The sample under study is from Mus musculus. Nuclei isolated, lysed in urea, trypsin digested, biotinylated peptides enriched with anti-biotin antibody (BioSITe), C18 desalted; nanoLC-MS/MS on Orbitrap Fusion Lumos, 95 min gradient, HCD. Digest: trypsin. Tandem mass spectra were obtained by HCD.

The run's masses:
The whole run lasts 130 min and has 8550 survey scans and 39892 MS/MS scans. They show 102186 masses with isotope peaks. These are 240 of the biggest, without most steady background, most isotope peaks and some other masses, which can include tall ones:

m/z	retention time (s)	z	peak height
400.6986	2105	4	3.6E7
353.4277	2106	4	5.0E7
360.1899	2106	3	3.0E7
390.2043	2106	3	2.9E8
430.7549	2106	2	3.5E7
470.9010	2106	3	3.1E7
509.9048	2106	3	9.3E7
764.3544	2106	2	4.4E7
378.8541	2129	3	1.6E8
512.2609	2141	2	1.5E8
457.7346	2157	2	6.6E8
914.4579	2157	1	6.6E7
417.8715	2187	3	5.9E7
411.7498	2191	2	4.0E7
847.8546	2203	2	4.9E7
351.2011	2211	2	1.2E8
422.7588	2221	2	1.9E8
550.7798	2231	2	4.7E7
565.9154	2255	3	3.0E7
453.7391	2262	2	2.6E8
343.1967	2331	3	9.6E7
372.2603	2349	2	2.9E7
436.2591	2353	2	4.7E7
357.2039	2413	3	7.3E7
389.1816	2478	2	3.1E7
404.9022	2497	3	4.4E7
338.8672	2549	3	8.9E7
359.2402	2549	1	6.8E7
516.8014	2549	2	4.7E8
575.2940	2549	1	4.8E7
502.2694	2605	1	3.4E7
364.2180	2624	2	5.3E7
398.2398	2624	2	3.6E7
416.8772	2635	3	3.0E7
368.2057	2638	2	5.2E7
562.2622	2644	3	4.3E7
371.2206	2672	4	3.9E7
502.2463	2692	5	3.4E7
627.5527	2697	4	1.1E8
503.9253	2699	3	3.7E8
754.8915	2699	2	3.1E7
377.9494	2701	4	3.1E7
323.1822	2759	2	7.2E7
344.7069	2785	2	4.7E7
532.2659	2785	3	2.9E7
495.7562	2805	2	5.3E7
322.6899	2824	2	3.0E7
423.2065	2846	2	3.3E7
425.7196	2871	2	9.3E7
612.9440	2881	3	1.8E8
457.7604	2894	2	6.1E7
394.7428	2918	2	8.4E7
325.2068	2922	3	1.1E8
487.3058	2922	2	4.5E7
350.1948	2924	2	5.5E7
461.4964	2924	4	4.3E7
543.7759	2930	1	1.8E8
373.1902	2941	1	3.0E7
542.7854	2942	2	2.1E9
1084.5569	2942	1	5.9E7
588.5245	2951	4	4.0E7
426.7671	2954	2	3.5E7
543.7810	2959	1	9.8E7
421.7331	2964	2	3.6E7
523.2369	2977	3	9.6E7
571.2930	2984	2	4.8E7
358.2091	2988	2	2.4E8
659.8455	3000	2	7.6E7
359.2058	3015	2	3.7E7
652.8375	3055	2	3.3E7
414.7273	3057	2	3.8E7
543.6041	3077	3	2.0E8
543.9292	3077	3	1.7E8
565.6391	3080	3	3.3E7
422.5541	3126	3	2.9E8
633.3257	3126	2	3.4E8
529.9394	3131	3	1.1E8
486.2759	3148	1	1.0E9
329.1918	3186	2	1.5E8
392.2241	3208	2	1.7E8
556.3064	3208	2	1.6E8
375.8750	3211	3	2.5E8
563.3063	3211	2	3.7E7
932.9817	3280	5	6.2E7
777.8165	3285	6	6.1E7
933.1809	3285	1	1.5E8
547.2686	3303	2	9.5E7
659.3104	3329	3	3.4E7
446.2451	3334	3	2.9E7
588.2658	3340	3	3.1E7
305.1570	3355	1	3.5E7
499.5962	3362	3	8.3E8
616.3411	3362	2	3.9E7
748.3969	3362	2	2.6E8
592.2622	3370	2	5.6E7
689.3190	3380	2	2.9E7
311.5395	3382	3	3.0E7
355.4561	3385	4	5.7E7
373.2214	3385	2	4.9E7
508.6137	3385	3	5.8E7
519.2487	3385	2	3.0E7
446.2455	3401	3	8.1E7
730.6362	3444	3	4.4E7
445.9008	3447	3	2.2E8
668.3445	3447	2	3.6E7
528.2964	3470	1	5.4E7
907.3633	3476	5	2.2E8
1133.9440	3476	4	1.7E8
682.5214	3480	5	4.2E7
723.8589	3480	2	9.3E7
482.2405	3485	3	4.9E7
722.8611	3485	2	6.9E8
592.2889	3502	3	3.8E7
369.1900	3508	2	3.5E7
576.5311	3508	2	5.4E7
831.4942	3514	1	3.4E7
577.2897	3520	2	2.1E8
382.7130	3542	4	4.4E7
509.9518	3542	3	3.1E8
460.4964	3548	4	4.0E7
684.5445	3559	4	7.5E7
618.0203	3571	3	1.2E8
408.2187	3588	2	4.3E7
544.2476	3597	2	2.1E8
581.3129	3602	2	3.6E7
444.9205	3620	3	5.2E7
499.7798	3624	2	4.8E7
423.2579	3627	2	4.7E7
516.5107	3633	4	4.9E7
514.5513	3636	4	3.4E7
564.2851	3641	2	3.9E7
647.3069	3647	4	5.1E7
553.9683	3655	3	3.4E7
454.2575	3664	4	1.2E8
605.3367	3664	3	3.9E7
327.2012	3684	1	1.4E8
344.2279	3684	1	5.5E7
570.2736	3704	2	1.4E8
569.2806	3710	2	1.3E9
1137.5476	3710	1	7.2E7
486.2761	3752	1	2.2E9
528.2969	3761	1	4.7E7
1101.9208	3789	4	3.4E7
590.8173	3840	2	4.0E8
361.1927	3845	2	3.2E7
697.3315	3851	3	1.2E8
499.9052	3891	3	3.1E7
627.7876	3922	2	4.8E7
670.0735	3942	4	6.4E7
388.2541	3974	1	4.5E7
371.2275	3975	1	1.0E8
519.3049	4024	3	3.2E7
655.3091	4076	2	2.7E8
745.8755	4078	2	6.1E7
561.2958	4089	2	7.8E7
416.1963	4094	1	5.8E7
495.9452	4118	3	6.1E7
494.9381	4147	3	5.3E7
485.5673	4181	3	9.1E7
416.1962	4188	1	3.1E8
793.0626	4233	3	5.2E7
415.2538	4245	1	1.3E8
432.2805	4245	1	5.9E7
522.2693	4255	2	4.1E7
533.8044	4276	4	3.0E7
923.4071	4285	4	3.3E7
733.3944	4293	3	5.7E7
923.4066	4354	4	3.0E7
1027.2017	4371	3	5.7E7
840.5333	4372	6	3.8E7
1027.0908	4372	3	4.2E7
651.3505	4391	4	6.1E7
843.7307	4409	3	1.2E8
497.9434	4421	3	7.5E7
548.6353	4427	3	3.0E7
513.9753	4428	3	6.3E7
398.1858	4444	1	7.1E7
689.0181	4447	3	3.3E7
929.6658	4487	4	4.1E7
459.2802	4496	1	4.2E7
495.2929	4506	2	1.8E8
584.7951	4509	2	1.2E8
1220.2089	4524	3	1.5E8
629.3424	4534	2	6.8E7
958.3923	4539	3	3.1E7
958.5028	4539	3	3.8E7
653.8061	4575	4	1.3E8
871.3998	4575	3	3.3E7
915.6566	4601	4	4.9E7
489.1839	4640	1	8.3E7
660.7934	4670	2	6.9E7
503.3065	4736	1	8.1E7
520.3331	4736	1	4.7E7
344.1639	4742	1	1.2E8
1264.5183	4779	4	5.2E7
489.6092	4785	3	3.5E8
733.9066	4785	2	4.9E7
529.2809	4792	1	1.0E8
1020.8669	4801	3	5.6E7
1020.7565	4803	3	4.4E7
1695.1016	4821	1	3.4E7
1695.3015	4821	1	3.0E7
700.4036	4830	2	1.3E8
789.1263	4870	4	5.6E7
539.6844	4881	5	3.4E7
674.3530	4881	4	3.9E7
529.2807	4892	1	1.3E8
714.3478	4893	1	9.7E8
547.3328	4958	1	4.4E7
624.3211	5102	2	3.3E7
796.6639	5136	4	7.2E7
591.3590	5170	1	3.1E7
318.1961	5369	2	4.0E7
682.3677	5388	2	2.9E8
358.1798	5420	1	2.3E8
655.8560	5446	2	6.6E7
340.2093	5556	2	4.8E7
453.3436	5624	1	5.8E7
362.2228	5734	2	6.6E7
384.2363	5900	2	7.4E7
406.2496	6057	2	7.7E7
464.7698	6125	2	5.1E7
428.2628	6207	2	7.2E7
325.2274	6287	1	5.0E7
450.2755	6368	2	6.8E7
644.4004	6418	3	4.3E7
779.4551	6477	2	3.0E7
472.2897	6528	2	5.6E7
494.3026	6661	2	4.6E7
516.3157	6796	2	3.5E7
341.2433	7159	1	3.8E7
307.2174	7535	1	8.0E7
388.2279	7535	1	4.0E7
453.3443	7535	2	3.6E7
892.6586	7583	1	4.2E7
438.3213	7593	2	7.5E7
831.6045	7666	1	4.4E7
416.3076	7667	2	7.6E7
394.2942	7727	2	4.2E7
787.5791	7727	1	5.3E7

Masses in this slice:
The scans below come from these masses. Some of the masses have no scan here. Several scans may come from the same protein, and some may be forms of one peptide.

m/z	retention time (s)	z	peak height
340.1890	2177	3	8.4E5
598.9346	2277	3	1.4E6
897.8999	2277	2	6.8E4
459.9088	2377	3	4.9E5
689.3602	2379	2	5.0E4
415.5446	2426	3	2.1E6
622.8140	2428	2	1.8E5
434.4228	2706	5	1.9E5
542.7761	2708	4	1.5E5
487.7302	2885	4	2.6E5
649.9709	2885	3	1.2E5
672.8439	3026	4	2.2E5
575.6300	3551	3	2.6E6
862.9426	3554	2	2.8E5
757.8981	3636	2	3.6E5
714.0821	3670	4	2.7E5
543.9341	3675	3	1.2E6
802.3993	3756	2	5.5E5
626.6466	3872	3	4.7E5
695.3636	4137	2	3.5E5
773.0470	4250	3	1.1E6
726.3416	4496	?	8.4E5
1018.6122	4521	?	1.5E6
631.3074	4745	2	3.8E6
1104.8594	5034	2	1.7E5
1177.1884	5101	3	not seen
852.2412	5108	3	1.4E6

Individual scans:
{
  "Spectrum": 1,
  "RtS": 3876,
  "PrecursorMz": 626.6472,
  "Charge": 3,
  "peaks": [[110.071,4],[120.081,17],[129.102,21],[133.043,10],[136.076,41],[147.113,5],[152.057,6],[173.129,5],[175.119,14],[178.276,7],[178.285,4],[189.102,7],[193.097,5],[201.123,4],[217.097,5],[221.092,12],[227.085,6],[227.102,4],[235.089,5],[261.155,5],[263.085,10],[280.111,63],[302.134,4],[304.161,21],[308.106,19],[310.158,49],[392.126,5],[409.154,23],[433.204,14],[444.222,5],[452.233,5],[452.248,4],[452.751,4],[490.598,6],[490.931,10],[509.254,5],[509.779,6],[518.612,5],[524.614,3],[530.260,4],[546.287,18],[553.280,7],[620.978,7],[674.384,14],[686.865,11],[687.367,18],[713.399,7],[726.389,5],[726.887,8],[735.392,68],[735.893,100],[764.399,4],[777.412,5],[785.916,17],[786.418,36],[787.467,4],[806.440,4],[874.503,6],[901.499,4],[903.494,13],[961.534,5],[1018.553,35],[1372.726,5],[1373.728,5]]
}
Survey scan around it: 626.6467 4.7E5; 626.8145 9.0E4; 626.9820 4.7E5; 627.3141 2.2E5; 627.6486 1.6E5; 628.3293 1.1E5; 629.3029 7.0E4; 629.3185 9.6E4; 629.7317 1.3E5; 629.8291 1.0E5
Candidates, best first:
  C(cam)FTPK(bio)GSSLKIEER, high, 90%
Protein: Caldesmon 1 (Cald1, D3Z6I7)
Peak labels: 120.081 (F immonium); 133.043 (a1); 173.129 (int. SL-CO); 175.119 (y1); 201.123 (int. SL); 280.111 (a2); 304.161 (y2); 308.106 (b2); 409.154 (b3); 433.204 (y3); 452.233 (int. PK(bio)); 490.598 (y11^3+); 490.931 (y11^3+ iso1); 509.254 (int. PK(bio)G); 509.779 (y9^2+); 546.287 (y4); 553.280 (int. TPK(bio)); 674.384 (y5); 686.865 (y10^2+); 687.367 (y10^2+ iso1); 726.389 (y11-H2O^2+); 726.887 (y11-H2O^2+ iso1); 735.392 (y11^2+); 735.893 (y11^2+ iso1); 785.916 (y12^2+); 787.467 (y6); 874.503 (y7); 961.534 (y8); 1018.553 (y9); 1372.726 (y10); 1373.728 (y10 iso1)

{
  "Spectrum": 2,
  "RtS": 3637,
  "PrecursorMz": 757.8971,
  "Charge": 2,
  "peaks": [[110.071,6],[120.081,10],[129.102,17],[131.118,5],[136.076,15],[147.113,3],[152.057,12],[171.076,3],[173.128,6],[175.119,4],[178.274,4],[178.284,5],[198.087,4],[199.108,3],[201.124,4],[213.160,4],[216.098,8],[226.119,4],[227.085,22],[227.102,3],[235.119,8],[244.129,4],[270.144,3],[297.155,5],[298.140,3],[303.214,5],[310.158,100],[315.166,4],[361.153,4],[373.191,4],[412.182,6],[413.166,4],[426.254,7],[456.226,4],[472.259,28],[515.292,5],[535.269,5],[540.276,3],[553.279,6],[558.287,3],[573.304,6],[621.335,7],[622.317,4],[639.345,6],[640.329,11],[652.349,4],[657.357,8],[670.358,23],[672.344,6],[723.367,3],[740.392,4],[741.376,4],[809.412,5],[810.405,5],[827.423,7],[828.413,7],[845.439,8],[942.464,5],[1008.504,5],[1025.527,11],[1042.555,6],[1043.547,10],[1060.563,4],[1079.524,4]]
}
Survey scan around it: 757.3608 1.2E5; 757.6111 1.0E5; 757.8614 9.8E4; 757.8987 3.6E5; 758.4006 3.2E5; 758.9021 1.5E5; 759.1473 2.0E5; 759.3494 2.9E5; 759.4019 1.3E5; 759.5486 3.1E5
Candidates, best first:
  QSVDKVTSPTK(bio)V, high, 90%
Protein: Caldesmon 1 (Cald1, D3Z6I7)
Peak labels: 198.087 (b2-H2O); 216.098 (b2); 297.155 (b3-H2O); 298.140 (b3-NH3); 315.166 (b3); 412.182 (b4-H2O); 413.166 (b4-NH3); 472.259 (y2); 535.269 (int. PTK(bio)-H2O); 540.276 (b5-H2O); 553.279 (int. PTK(bio)); 558.287 (b5); 573.304 (y3); 639.345 (b6-H2O); 640.329 (b6-NH3); 652.349 (y4-H2O); 657.357 (b6); 670.358 (y4); 740.392 (b7-H2O); 741.376 (b7-NH3); 827.423 (b8-H2O); 828.413 (b8-NH3); 845.439 (b8); 1025.527 (b10-H2O)

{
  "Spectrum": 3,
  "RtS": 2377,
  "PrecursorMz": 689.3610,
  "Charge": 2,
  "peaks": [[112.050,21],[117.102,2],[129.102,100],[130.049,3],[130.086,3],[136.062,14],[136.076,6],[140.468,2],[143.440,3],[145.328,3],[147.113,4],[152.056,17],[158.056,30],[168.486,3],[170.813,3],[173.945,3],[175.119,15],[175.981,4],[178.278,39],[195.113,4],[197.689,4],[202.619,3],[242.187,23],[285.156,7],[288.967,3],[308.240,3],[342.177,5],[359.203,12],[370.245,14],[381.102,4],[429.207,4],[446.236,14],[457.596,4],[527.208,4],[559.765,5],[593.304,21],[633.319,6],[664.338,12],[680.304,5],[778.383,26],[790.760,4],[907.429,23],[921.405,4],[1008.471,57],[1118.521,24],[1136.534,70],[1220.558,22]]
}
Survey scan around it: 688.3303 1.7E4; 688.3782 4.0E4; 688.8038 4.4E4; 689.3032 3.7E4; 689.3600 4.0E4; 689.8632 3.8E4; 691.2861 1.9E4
Candidates, best first:
  LKQTENAFSPSR, very high, 99%
Protein: a variant or close relative of Caldesmon 1 (Cald1, D3Z6I7)
Peak labels: 175.119 (y1); 242.187 (b2); 342.177 (y3-NH3); 359.203 (y3); 370.245 (b3); 429.207 (y4-NH3); 446.236 (y4); 559.765 (y10-H2O^2+); 593.304 (y5); 664.338 (y6); 778.383 (y7); 907.429 (y8); 1008.471 (y9); 1118.521 (y10-H2O); 1136.534 (y10)

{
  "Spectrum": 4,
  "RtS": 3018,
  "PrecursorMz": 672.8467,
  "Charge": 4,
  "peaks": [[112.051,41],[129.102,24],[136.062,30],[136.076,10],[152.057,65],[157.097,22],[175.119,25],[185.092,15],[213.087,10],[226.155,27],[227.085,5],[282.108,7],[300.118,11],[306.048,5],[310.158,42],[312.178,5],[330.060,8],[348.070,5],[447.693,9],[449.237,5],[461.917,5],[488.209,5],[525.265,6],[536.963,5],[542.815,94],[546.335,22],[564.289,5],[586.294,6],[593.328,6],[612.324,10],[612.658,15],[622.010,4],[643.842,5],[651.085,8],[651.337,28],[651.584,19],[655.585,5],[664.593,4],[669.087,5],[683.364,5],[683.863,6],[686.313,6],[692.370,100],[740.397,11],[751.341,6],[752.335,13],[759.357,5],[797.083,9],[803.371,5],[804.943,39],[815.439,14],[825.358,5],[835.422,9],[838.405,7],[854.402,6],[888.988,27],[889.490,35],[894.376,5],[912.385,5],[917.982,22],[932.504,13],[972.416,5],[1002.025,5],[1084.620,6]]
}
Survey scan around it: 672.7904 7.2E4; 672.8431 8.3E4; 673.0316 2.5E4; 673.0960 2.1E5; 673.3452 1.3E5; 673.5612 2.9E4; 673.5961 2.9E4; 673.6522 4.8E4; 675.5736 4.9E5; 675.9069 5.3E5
Candidates, best first:
  SPDGNK(bio)SPAPKPSDLRPGDVSGKR, very low, 35%
Protein: Caldesmon 1 (Cald1, D3Z6I7), if the peptide is right
Peak labels: 157.097 (a2); 175.119 (y1); 185.092 (b2); 213.087 (int. PD); 226.155 (int. PK); 282.108 (b3-H2O); 300.118 (b3); 447.693 (b7-H2O^2+); 461.917 (y13^3+); 525.265 (int. PKPSD); 536.963 (y15^3+); 542.815 (y10^2+); 546.335 (y5); 622.010 (y18^3+); 643.842 (y12^2+); 651.085 (y23^4+); 683.364 (y13-H2O^2+); 683.863 (y13-NH3^2+); 692.370 (y13^2+); 797.083 (y21^3+); 804.943 (y15^2+); 815.439 (y8); 825.358 (b6); 835.422 (y22^3+); 888.988 (y17^2+); 889.490 (y17^2+ iso1); 894.376 (b7-H2O); 912.385 (b7); 932.504 (y18^2+); 1084.620 (y10)

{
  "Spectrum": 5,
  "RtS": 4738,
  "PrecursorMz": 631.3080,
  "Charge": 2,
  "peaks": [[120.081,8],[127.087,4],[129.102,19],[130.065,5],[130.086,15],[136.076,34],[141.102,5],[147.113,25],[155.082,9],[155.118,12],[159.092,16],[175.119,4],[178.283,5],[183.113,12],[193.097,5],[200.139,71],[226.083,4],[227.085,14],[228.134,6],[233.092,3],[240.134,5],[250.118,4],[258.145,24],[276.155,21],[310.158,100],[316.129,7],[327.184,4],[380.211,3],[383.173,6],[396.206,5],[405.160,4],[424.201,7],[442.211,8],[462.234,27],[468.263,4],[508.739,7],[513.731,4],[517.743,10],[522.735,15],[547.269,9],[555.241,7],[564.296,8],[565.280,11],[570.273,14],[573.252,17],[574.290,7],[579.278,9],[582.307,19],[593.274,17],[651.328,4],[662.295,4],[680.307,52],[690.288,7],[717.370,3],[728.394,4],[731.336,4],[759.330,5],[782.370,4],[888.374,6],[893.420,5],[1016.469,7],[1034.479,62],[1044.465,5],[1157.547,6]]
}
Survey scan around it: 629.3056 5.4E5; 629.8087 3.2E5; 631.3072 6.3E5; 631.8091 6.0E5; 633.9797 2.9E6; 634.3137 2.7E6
Candidates, best first:
  NIK(bio)SMWEK, high, 90%
Protein: Caldesmon 1 (Cald1, D3Z6I7)
Peak labels: 129.102 (y1-H2O); 130.086 (y1-NH3); 147.113 (y1); 159.092 (W immonium); 200.139 (a2); 228.134 (b2); 258.145 (y2-H2O); 276.155 (y2); 316.129 (int. WE); 405.160 (int. SMW); 424.201 (int. K(bio)S-H2O); 442.211 (int. K(bio)S); 462.234 (y3); 468.263 (int. IK(bio)); 508.739 (y6-H2O^2+); 517.743 (y6^2+); 555.241 (int. K(bio)SM-H2O); 564.296 (b3-H2O); 565.280 (b3-NH3); 573.252 (int. K(bio)SM); 574.290 (y7^2+); 582.307 (b3); 593.274 (y4); 651.328 (b4-H2O); 662.295 (y5-H2O); 680.307 (y5); 759.330 (int. K(bio)SMW); 782.370 (b5-H2O); 1016.469 (y6-H2O); 1034.479 (y6)

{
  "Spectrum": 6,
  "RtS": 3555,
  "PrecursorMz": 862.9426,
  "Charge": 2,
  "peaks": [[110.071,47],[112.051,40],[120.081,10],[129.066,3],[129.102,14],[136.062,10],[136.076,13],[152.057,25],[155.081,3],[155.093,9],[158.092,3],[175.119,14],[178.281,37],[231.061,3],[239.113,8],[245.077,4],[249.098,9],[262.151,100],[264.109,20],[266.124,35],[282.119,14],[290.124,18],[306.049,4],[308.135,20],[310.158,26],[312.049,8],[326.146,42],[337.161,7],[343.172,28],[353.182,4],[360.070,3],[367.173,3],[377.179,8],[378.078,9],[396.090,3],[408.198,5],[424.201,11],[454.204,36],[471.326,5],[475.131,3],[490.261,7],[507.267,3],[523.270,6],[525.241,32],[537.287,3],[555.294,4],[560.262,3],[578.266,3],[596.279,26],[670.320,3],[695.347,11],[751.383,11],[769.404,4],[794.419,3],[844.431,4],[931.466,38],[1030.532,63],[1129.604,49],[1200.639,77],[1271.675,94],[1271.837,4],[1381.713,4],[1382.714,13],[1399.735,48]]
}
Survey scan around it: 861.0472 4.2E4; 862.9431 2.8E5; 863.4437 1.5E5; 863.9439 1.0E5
Candidates, best first:
  STHQAAVVSK(bio)IDSR, high, 90%
Protein: Caldesmon 1 (Cald1, D3Z6I7)
Peak labels: 110.071 (H immonium); 158.092 (y1-NH3); 175.119 (y1); 239.113 (int. TH); 262.151 (y2); 266.124 (int. HQ); 308.135 (b3-H2O); 326.146 (b3); 337.161 (int. HQA); 367.173 (int. THQ); 377.179 (y3); 408.198 (int. HQAA); 454.204 (b4); 490.261 (y4); 525.241 (b5); 537.287 (int. SK(bio)I-H2O); 555.294 (int. SK(bio)I); 578.266 (b6-H2O); 596.279 (b6); 670.320 (int. SK(bio)ID); 695.347 (b7); 794.419 (b8); 844.431 (y5); 931.466 (y6); 1030.532 (y7); 1129.604 (y8); 1200.639 (y9); 1271.675 (y10); 1381.713 (y11-H2O); 1382.714 (y11-NH3); 1399.735 (y11)

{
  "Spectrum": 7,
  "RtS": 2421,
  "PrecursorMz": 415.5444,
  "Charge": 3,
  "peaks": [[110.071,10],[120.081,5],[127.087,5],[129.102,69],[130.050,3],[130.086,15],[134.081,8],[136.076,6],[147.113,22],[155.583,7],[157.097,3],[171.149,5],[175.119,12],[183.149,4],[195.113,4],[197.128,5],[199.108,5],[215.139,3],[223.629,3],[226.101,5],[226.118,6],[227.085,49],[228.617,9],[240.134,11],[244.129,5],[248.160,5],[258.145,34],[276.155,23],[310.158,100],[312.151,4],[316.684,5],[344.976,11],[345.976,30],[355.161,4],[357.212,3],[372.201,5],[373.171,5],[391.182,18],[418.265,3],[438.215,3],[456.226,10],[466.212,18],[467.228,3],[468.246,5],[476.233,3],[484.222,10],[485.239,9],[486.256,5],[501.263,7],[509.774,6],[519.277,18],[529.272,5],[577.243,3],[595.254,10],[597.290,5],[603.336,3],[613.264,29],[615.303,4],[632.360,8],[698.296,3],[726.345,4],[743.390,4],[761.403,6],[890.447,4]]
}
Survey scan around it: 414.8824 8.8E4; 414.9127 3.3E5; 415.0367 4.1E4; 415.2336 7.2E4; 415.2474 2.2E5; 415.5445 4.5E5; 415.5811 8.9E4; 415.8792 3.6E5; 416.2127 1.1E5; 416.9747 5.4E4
Candidates, best first:
  K(bio)EEIKDEK, high, 90%
Protein: Caldesmon 1 (Cald1, D3Z6I7)
Peak labels: 129.102 (y1-H2O); 130.086 (y1-NH3); 147.113 (y1); 258.145 (y2-H2O); 276.155 (y2); 316.684 (y5^2+); 355.161 (b4-NH3^2+); 357.212 (int. IKD); 372.201 (y6-H2O^2+); 373.171 (y3-H2O); 391.182 (y3); 456.226 (a2); 466.212 (b2-H2O); 476.233 (b6-H2O^2+); 484.222 (b2); 485.239 (b6^2+); 486.256 (int. EIKD); 501.263 (y4-H2O); 519.277 (y4); 595.254 (b3-H2O); 613.264 (b3); 632.360 (y5); 726.345 (b4); 743.390 (y6-H2O); 761.403 (y6); 890.447 (y7)

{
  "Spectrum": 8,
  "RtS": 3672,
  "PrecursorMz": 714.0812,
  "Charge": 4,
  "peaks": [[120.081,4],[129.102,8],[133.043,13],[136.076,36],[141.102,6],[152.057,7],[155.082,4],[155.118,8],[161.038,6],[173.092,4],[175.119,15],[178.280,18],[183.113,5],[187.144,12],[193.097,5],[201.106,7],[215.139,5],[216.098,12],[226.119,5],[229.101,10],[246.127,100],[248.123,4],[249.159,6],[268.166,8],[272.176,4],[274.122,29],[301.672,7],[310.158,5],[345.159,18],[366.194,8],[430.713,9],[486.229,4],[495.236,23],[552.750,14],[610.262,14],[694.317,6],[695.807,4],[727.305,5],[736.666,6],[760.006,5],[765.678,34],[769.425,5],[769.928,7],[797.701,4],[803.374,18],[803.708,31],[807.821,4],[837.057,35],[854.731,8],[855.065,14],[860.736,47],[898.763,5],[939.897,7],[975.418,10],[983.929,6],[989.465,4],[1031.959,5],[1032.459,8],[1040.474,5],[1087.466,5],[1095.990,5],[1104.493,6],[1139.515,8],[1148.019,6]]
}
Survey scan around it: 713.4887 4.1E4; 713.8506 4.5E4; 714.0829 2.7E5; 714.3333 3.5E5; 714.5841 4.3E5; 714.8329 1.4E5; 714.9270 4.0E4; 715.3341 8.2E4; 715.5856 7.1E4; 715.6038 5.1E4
Candidates, best first:
  C(cam)LATLSQIAYQRNDDDEEEAARER, very high, 99%
Protein: Caldesmon 1 (Cald1, D3Z6I7)
Peak labels: 133.043 (a1); 136.076 (Y immonium); 155.082 (int. AT-H2O); 173.092 (int. AT); 175.119 (y1); 187.144 (int. TL-CO); 215.139 (int. TL); 216.098 (int. SQ); 246.127 (a2); 274.122 (b2); 301.672 (y5^2+); 345.159 (b3); 366.194 (y6^2+); 430.713 (y7^2+); 486.229 (y8-H2O^2+); 495.236 (y8^2+); 552.750 (y9^2+); 610.262 (y10^2+); 736.666 (y18^3+); 765.678 (y19^3+); 803.374 (y20^3+); 803.708 (y20^3+ iso1); 837.057 (y21^3+); 860.736 (y22^3+); 939.897 (y15-NH3^2+); 975.418 (y16-NH3^2+); 983.929 (y16^2+); 989.465 (y8); 1031.959 (y17-NH3^2+); 1032.459 (y17-NH3^2+ iso1); 1040.474 (y17^2+); 1087.466 (y9-NH3); 1095.990 (y18-NH3^2+); 1104.493 (y9); 1148.019 (y19^2+)

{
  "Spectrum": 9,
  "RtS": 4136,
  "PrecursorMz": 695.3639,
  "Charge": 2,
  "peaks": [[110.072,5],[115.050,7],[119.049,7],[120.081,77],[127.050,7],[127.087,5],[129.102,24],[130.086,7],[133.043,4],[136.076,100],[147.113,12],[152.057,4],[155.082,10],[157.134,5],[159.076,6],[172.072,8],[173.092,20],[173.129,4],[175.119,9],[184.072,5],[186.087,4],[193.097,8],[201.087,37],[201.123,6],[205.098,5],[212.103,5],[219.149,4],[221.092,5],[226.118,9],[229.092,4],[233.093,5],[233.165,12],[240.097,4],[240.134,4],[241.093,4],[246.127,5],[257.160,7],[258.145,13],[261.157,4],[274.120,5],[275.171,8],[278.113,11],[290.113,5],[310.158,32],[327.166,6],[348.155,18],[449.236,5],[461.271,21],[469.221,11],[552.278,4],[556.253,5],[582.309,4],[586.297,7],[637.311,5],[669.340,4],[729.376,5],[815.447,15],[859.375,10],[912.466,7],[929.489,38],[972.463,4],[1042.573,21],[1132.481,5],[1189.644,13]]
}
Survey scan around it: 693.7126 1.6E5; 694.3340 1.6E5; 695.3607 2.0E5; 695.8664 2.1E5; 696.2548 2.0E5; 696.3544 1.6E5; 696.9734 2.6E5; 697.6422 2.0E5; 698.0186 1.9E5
Candidates, best first:
  AEFLNK(bio)SVQK, high, 90%
Protein: Caldesmon 1 (Cald1, D3Z6I7)
Peak labels: 120.081 (F immonium); 129.102 (y1-H2O); 130.086 (y1-NH3); 147.113 (y1); 173.092 (a2); 201.087 (b2); 257.160 (y2-H2O); 258.145 (y2-NH3); 275.171 (y2); 348.155 (b3); 461.271 (y4); 469.221 (int. NK(bio)); 556.253 (int. NK(bio)S); 582.309 (int. LNK(bio)); 669.340 (int. LNK(bio)S); 729.376 (int. FLNK(bio)); 815.447 (y5); 912.466 (y6-NH3); 929.489 (y6); 1042.573 (y7); 1189.644 (y8)

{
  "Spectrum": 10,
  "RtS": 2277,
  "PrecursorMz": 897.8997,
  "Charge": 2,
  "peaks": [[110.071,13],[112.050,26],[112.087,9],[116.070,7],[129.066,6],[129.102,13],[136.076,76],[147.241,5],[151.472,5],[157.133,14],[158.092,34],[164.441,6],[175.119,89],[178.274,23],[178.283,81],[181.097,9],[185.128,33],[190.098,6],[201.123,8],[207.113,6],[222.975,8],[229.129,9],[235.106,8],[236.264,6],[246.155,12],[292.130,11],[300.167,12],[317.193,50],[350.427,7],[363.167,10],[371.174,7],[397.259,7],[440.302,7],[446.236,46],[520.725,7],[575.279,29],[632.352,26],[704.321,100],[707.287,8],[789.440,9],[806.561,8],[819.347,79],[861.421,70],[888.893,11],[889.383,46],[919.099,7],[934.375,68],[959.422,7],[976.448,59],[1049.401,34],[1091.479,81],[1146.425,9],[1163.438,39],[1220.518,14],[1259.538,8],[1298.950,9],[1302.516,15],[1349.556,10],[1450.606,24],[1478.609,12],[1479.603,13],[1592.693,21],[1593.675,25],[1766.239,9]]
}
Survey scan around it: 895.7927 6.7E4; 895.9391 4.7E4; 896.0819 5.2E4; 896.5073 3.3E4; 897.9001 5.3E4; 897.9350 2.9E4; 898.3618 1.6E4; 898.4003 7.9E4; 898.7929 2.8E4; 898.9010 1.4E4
Candidates, best first:
  IAYQRNDDDEEEAAR, very high, 99%
Protein: Caldesmon 1 (Cald1, D3Z6I7)
Peak labels: 112.087 (R-NH3 immonium); 136.076 (Y immonium); 157.133 (a2); 158.092 (y1-NH3); 175.119 (y1); 185.128 (b2); 207.113 (int. AY-CO); 229.129 (y2-NH3); 235.106 (int. AY); 246.155 (y2); 292.130 (int. YQ); 300.167 (y3-NH3); 317.193 (y3); 363.167 (int. AYQ); 446.236 (y4); 575.279 (y5); 632.352 (b5); 704.321 (y6); 819.347 (y7); 861.421 (b7); 888.893 (prec-H2O^2+); 889.383 (prec-NH3^2+); 934.375 (y8); 959.422 (b8-NH3); 976.448 (b8); 1049.401 (y9); 1091.479 (b9); 1146.425 (y10-NH3); 1163.438 (y10); 1220.518 (b10); 1302.516 (y11-NH3); 1349.556 (b11); 1450.606 (a12); 1478.609 (b12); 1479.603 (b12 iso1)

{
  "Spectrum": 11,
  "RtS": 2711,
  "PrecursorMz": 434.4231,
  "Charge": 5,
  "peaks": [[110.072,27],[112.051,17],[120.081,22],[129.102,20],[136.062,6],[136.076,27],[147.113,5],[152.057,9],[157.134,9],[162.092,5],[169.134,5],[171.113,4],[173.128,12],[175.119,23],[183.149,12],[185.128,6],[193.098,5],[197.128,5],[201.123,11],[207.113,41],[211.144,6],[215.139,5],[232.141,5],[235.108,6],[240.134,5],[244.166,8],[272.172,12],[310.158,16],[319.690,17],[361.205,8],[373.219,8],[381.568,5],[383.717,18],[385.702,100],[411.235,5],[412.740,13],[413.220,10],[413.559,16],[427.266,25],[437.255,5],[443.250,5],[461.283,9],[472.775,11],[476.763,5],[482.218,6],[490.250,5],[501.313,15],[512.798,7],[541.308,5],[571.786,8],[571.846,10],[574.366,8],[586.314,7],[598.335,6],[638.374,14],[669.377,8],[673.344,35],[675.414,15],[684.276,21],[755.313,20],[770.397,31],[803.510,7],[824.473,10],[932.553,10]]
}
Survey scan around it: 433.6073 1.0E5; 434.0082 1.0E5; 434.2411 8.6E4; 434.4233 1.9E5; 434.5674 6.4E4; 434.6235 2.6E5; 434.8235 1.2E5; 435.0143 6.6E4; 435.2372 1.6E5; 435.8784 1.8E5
Candidates, best first:
  SFDLGHSGGTGQSISVHKTPR, high, 90%
Protein: Cytospin-B (Specc1, Q5SXY1)
Peak labels: 110.072 (H immonium); 120.081 (F immonium); 175.119 (y1); 207.113 (a2); 235.108 (b2); 272.172 (y2); 319.690 (y5^2+); 373.219 (y3); 412.740 (y7^2+); 501.313 (y4); 512.798 (y9^2+); 638.374 (y5); 824.473 (y7)

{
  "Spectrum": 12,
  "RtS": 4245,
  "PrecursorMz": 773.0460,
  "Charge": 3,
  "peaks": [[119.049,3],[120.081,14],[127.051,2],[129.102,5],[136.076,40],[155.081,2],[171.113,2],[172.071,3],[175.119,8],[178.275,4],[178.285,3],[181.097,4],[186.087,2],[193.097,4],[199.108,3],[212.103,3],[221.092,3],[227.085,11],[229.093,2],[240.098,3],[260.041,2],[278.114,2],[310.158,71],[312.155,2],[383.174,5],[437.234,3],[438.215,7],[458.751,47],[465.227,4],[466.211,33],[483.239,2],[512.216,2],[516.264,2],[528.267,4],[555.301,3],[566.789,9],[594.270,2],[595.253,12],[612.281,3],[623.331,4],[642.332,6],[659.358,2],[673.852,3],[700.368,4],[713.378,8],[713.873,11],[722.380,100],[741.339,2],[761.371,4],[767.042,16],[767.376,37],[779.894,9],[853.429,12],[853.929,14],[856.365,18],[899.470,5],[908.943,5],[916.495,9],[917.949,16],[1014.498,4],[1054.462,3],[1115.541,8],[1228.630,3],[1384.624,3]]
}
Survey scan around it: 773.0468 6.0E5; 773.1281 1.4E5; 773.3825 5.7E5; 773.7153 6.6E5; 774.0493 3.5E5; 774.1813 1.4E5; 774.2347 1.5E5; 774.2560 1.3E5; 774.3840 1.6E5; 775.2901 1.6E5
Candidates, best first:
  QK(bio)EFDPTITDGSLSGPSRR, high, 90%
Protein: Caldesmon 1 (Cald1, D3Z6I7)
Peak labels: 120.081 (F immonium); 155.081 (int. GP); 171.113 (int. PT-CO); 175.119 (y1); 181.097 (int. PT-H2O); 199.108 (int. PT); 458.751 (y9^2+); 465.227 (b2-H2O); 466.211 (b2-NH3); 483.239 (b2); 516.264 (y10^2+); 528.267 (int. PTITD); 555.301 (y5-NH3); 566.789 (y11^2+); 594.270 (b3-H2O); 595.253 (b3-NH3); 612.281 (b3); 623.331 (y12^2+); 642.332 (y6-NH3); 659.358 (y6); 673.852 (y13^2+); 713.378 (y14-H2O^2+); 713.873 (y14-NH3^2+); 722.380 (y14^2+); 741.339 (b4-H2O); 767.042 (prec-H2O^3+); 767.376 (prec-NH3^3+); 779.894 (y15^2+); 853.429 (y16^2+); 853.929 (y16^2+ iso1); 856.365 (b5-H2O); 899.470 (y9-NH3); 908.943 (y17-H2O^2+); 916.495 (y9); 917.949 (y17^2+); 1014.498 (y10-NH3); 1054.462 (b7-H2O); 1115.541 (y11-NH3); 1228.630 (y12-NH3)

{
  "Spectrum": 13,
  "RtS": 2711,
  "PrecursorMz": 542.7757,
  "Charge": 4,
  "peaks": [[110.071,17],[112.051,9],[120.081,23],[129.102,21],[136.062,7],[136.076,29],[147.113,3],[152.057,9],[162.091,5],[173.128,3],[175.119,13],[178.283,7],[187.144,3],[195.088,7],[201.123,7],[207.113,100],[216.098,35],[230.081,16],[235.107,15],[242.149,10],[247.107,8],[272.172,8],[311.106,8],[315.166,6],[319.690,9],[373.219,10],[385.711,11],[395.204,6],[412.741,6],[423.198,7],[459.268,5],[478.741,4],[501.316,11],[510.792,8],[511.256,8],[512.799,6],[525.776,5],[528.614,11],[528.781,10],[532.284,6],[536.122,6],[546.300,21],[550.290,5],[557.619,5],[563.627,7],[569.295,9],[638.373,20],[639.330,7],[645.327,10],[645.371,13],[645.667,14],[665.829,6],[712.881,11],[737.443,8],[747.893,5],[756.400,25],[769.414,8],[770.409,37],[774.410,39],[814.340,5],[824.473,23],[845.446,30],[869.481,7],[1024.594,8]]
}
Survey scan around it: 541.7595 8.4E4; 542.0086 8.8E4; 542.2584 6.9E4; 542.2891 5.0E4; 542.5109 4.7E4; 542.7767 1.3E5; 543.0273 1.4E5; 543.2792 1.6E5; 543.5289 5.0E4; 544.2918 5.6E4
Same neutral mass as scan 11, at another charge and at about the same time. Recurring here: scan 11's y2, y3, y4, y5, y5^2+, y7, y7^2+ and y9^2+.
Candidates, best first:
  SFDLGHSGGTGQSISVHKTPR, very high, 99%
Protein: Cytospin-B (Specc1, Q5SXY1)
Peak labels: 110.071 (H immonium); 120.081 (F immonium); 173.128 (int. SI-CO); 175.119 (y1); 195.088 (int. GH); 201.123 (int. SI); 207.113 (a2); 216.098 (int. QS); 235.107 (b2); 272.172 (y2); 319.690 (y5^2+); 373.219 (y3); 395.204 (int. LGHS); 412.741 (y7^2+); 423.198 (int. DLGH); 501.316 (y4); 512.799 (y9^2+); 550.290 (y16^3+); 569.295 (y17^3+); 638.373 (y5); 645.327 (y19^3+); 645.667 (y19^3+ iso1); 712.881 (y14^2+); 737.443 (y6); 747.893 (y15-NH3^2+); 756.400 (y15^2+); 824.473 (y7); 1024.594 (y9)

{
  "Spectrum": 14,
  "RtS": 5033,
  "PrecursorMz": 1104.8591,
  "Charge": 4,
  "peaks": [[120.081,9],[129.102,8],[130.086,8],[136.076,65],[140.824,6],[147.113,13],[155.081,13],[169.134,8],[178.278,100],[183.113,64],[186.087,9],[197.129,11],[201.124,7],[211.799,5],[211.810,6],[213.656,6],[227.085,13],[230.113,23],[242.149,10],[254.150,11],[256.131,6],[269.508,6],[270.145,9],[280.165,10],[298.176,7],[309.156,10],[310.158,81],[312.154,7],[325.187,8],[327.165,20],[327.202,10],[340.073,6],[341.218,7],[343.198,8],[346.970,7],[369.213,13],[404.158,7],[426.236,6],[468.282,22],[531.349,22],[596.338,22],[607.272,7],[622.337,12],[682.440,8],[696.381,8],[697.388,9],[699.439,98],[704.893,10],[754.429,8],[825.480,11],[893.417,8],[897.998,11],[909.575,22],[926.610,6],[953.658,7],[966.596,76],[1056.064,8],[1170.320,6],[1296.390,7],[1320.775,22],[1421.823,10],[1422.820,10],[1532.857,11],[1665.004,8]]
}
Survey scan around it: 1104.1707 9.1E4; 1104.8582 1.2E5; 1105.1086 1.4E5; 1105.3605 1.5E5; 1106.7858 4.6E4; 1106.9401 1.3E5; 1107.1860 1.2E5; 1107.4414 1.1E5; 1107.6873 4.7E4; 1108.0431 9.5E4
Candidates, best first: no confident match

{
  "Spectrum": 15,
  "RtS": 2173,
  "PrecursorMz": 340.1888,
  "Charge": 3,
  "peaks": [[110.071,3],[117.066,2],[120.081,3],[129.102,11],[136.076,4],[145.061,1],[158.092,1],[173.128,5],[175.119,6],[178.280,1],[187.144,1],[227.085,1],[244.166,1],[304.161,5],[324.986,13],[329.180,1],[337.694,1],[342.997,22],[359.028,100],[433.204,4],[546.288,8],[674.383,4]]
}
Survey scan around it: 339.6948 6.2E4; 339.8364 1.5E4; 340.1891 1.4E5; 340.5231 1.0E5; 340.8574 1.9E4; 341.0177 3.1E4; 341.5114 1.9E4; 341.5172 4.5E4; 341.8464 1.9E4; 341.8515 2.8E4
Against scan 1, this peptide measures about 859.38 Da lighter. The peaks in common include scan 1's y1, y2, y3, y4 and y5.
Candidates, best first:
  GSSLKIEER, very high, 99%
Protein: Caldesmon 1 (Cald1, D3Z6I7)
Peak labels: 117.066 (a2); 145.061 (b2); 158.092 (y1-NH3); 175.119 (y1); 304.161 (y2); 329.180 (y5-NH3^2+); 337.694 (y5^2+); 433.204 (y3); 546.288 (y4); 674.383 (y5)

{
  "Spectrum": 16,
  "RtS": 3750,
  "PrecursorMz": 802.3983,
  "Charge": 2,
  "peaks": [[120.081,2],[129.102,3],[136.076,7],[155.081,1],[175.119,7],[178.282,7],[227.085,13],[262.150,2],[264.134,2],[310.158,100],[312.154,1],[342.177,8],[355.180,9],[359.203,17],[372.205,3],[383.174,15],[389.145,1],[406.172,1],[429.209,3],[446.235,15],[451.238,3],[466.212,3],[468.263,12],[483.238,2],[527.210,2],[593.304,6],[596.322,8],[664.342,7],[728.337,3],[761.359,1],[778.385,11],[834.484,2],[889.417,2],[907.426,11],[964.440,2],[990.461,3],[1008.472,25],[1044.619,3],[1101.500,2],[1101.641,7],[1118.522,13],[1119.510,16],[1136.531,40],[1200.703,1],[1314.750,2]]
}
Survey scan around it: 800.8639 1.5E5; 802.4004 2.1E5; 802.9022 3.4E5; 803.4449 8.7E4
Compared with scan 3, the neutral mass is about 226.07 Da heavier. The peaks in common include scan 3's y3, y4, y5, y6, y7, y8, y9 and y10. Moved by the same mass: scan 3's b2 to 468.263, b3 to 596.322.
Candidates, best first:
  LK(bio)QTENAFSPSR, high, 90%
Protein: a variant or close relative of Caldesmon 1 (Cald1, D3Z6I7)
Peak labels: 120.081 (F immonium); 175.119 (y1); 262.150 (y2); 342.177 (y3-NH3); 359.203 (y3); 429.209 (y4-NH3); 446.235 (y4); 451.238 (b2-NH3); 468.263 (b2); 483.238 (int. K(bio)Q); 593.304 (y5); 596.322 (b3); 664.342 (y6); 761.359 (y7-NH3); 778.385 (y7); 889.417 (y8-H2O); 907.426 (y8); 990.461 (y9-H2O); 1008.472 (y9); 1118.522 (y10-H2O); 1119.510 (y10-NH3); 1136.531 (y10)

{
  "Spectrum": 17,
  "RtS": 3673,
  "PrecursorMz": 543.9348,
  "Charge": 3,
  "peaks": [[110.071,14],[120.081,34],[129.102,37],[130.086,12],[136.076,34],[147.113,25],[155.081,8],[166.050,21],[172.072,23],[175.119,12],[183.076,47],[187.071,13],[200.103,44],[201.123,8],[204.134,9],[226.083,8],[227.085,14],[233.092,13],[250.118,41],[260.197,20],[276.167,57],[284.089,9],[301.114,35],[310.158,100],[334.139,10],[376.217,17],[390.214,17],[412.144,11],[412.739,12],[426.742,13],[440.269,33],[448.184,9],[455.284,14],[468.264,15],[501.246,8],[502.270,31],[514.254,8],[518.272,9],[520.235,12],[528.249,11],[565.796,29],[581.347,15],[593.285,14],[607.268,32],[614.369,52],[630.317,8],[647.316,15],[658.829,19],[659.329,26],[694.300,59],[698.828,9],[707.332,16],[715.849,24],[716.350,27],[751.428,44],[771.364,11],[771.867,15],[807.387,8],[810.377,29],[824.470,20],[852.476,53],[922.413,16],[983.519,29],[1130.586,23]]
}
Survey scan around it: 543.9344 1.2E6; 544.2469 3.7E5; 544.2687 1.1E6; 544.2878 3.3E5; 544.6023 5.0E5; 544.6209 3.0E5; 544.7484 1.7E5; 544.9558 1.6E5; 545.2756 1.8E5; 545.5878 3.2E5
Candidates, best first:
  AQNGEFMTHK(bio)LK, high, 90%
Protein: Caldesmon 1 (Cald1, D3Z6I7)
Peak labels: 110.071 (H immonium); 120.081 (F immonium); 129.102 (y1-H2O); 130.086 (y1-NH3); 147.113 (y1); 183.076 (b2-NH3); 200.103 (b2); 260.197 (y2); 301.114 (int. NGE); 334.139 (int. GEF); 376.217 (y4^2+); 426.742 (y5^2+); 448.184 (int. NGEF); 565.796 (y7^2+); 593.285 (int. THK(bio)); 614.369 (y3); 630.317 (y8^2+); 658.829 (y9^2+); 659.329 (y9^2+ iso1); 707.332 (y10-NH3^2+); 715.849 (y10^2+); 716.350 (y10^2+ iso1); 751.428 (y4); 771.364 (y11-NH3^2+); 771.867 (y11-NH3^2+ iso1); 852.476 (y5); 983.519 (y6); 1130.586 (y7)

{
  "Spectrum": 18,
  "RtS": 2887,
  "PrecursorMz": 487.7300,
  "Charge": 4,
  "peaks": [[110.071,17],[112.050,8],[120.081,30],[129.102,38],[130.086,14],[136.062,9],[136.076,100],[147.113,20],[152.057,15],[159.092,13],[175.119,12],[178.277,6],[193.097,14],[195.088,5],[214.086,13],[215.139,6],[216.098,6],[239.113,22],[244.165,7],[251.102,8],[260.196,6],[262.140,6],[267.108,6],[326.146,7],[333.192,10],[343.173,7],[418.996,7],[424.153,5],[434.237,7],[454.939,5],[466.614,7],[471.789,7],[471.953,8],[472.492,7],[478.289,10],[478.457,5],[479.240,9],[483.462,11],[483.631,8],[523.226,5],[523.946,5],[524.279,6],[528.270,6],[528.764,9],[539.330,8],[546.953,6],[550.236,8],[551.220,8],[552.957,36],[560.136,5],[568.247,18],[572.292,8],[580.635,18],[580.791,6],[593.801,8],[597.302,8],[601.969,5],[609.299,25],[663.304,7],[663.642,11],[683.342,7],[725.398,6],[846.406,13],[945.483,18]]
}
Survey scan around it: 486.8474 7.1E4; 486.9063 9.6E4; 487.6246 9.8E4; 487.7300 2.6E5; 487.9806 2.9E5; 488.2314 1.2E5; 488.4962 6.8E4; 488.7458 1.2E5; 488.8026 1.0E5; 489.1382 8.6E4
Candidates, best first:
  THSQGGYGSQGYKYTWK, very high, 99%
Protein: Phenylalanine--tRNA ligase alpha subunit (Farsa, Q8C0C7)
Peak labels: 110.071 (H immonium); 129.102 (y1-H2O); 130.086 (y1-NH3); 136.076 (Y immonium); 147.113 (y1); 159.092 (W immonium); 216.098 (int. SQ); 239.113 (b2); 326.146 (b3); 333.192 (y2); 434.237 (y3); 528.270 (y8-H2O^2+); 528.764 (y8-NH3^2+); 550.236 (b6-H2O); 551.220 (b6-NH3); 568.247 (b6); 580.791 (y9^2+); 597.302 (y4); 609.299 (y10^2+); 725.398 (y5); 945.483 (y7)

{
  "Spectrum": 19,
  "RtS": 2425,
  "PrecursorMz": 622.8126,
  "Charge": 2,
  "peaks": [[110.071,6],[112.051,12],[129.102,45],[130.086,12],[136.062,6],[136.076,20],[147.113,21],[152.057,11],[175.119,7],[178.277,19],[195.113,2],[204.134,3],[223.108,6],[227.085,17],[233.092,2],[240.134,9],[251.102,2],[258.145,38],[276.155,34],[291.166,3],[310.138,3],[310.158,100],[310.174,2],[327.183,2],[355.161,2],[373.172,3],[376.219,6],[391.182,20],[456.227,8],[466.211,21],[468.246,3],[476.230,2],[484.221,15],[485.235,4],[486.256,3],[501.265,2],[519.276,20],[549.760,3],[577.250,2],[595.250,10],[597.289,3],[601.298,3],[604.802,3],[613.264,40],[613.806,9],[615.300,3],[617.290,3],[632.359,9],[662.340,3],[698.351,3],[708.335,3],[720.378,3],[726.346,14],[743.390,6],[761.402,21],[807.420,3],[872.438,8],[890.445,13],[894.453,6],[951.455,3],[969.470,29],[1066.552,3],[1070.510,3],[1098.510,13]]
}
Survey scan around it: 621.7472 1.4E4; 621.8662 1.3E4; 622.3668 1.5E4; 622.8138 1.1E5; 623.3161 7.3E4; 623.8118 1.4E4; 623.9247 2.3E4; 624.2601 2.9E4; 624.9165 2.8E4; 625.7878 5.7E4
The same neutral mass as scan 7, in a different charge state and at about the same time. The peaks in common include that scan's b6^2+, y1, y2, y3, y4, y5, y6 and y7.
Candidates, best first:
  K(bio)EEIKDEK, high, 90%
Protein: Caldesmon 1 (Cald1, D3Z6I7)
Peak labels: 129.102 (y1-H2O); 130.086 (y1-NH3); 147.113 (y1); 258.145 (y2-H2O); 276.155 (y2); 327.183 (a1); 355.161 (b4-NH3^2+); 373.172 (y3-H2O); 391.182 (y3); 456.227 (a2); 466.211 (b2-H2O); 476.230 (b6-H2O^2+); 484.221 (b2); 485.235 (b6^2+); 486.256 (int. EIKD); 501.265 (y4-H2O); 519.276 (y4); 549.760 (b7^2+); 595.250 (b3-H2O); 613.264 (b3); 613.806 (prec-H2O^2+); 632.359 (y5); 698.351 (a4); 708.335 (b4-H2O); 726.346 (b4); 743.390 (y6-H2O); 761.402 (y6); 872.438 (y7-H2O); 890.445 (y7); 951.455 (b6-H2O); 969.470 (b6); 1070.510 (a7); 1098.510 (b7)

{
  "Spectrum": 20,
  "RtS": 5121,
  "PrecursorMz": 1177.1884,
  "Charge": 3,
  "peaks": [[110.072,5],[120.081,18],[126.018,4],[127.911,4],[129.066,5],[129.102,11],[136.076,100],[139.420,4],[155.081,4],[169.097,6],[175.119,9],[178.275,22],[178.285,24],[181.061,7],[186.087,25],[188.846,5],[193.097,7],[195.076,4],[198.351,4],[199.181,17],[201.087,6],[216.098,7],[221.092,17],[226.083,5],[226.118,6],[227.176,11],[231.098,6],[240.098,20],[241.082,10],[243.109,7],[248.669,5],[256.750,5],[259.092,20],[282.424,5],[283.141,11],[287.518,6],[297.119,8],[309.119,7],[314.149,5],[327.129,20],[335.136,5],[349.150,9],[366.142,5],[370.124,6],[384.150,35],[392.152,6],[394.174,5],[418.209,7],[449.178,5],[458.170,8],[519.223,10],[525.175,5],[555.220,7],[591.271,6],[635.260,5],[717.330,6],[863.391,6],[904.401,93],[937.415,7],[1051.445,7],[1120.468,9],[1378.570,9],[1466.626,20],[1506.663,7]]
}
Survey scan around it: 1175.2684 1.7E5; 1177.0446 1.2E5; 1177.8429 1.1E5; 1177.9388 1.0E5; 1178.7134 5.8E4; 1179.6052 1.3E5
Candidates, best first: not identified

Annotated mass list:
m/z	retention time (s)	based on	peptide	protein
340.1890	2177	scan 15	GSSLKIEER	Cald1
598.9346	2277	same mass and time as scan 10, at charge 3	IAYQRNDDDEEEAAR	Cald1
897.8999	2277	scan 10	IAYQRNDDDEEEAAR	Cald1
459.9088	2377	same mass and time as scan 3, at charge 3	LKQTENAFSPSR	a variant or close relative of Cald1
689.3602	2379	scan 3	LKQTENAFSPSR	a variant or close relative of Cald1
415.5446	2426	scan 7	K(bio)EEIKDEK	Cald1
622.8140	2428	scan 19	K(bio)EEIKDEK	Cald1
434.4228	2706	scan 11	SFDLGHSGGTGQSISVHKTPR	Specc1
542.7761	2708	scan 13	SFDLGHSGGTGQSISVHKTPR	Specc1
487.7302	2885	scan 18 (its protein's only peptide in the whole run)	THSQGGYGSQGYKYTWK	Farsa (rests on one peptide)
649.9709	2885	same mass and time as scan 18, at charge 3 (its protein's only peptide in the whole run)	THSQGGYGSQGYKYTWK	Farsa (rests on one peptide)
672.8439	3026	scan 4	SPDGNK(bio)SPAPKPSDLRPGDVSGKR (only a guess)	Cald1, if the peptide is right
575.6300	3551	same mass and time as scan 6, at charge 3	STHQAAVVSK(bio)IDSR	Cald1
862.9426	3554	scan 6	STHQAAVVSK(bio)IDSR	Cald1
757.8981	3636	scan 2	QSVDKVTSPTK(bio)V	Cald1
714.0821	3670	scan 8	C(cam)LATLSQIAYQRNDDDEEEAARER	Cald1
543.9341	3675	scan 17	AQNGEFMTHK(bio)LK	Cald1
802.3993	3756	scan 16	LK(bio)QTENAFSPSR	a variant or close relative of Cald1
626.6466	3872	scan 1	C(cam)FTPK(bio)GSSLKIEER	Cald1
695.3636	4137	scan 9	AEFLNK(bio)SVQK	Cald1
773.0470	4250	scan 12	QK(bio)EFDPTITDGSLSGPSRR	Cald1
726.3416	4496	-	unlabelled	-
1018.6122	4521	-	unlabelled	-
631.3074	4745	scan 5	NIK(bio)SMWEK	Cald1
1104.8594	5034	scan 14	unlabelled	-
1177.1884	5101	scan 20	unlabelled	-
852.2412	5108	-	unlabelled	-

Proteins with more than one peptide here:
- Scans 1, 2, 3, 5, 6, 7, 8, 9, 10, 12, 15, 16, 17 and 19: 12 peptides of Caldesmon 1 (Cald1, D3Z6I7) or of its close relatives. Scan 4 may belong here too.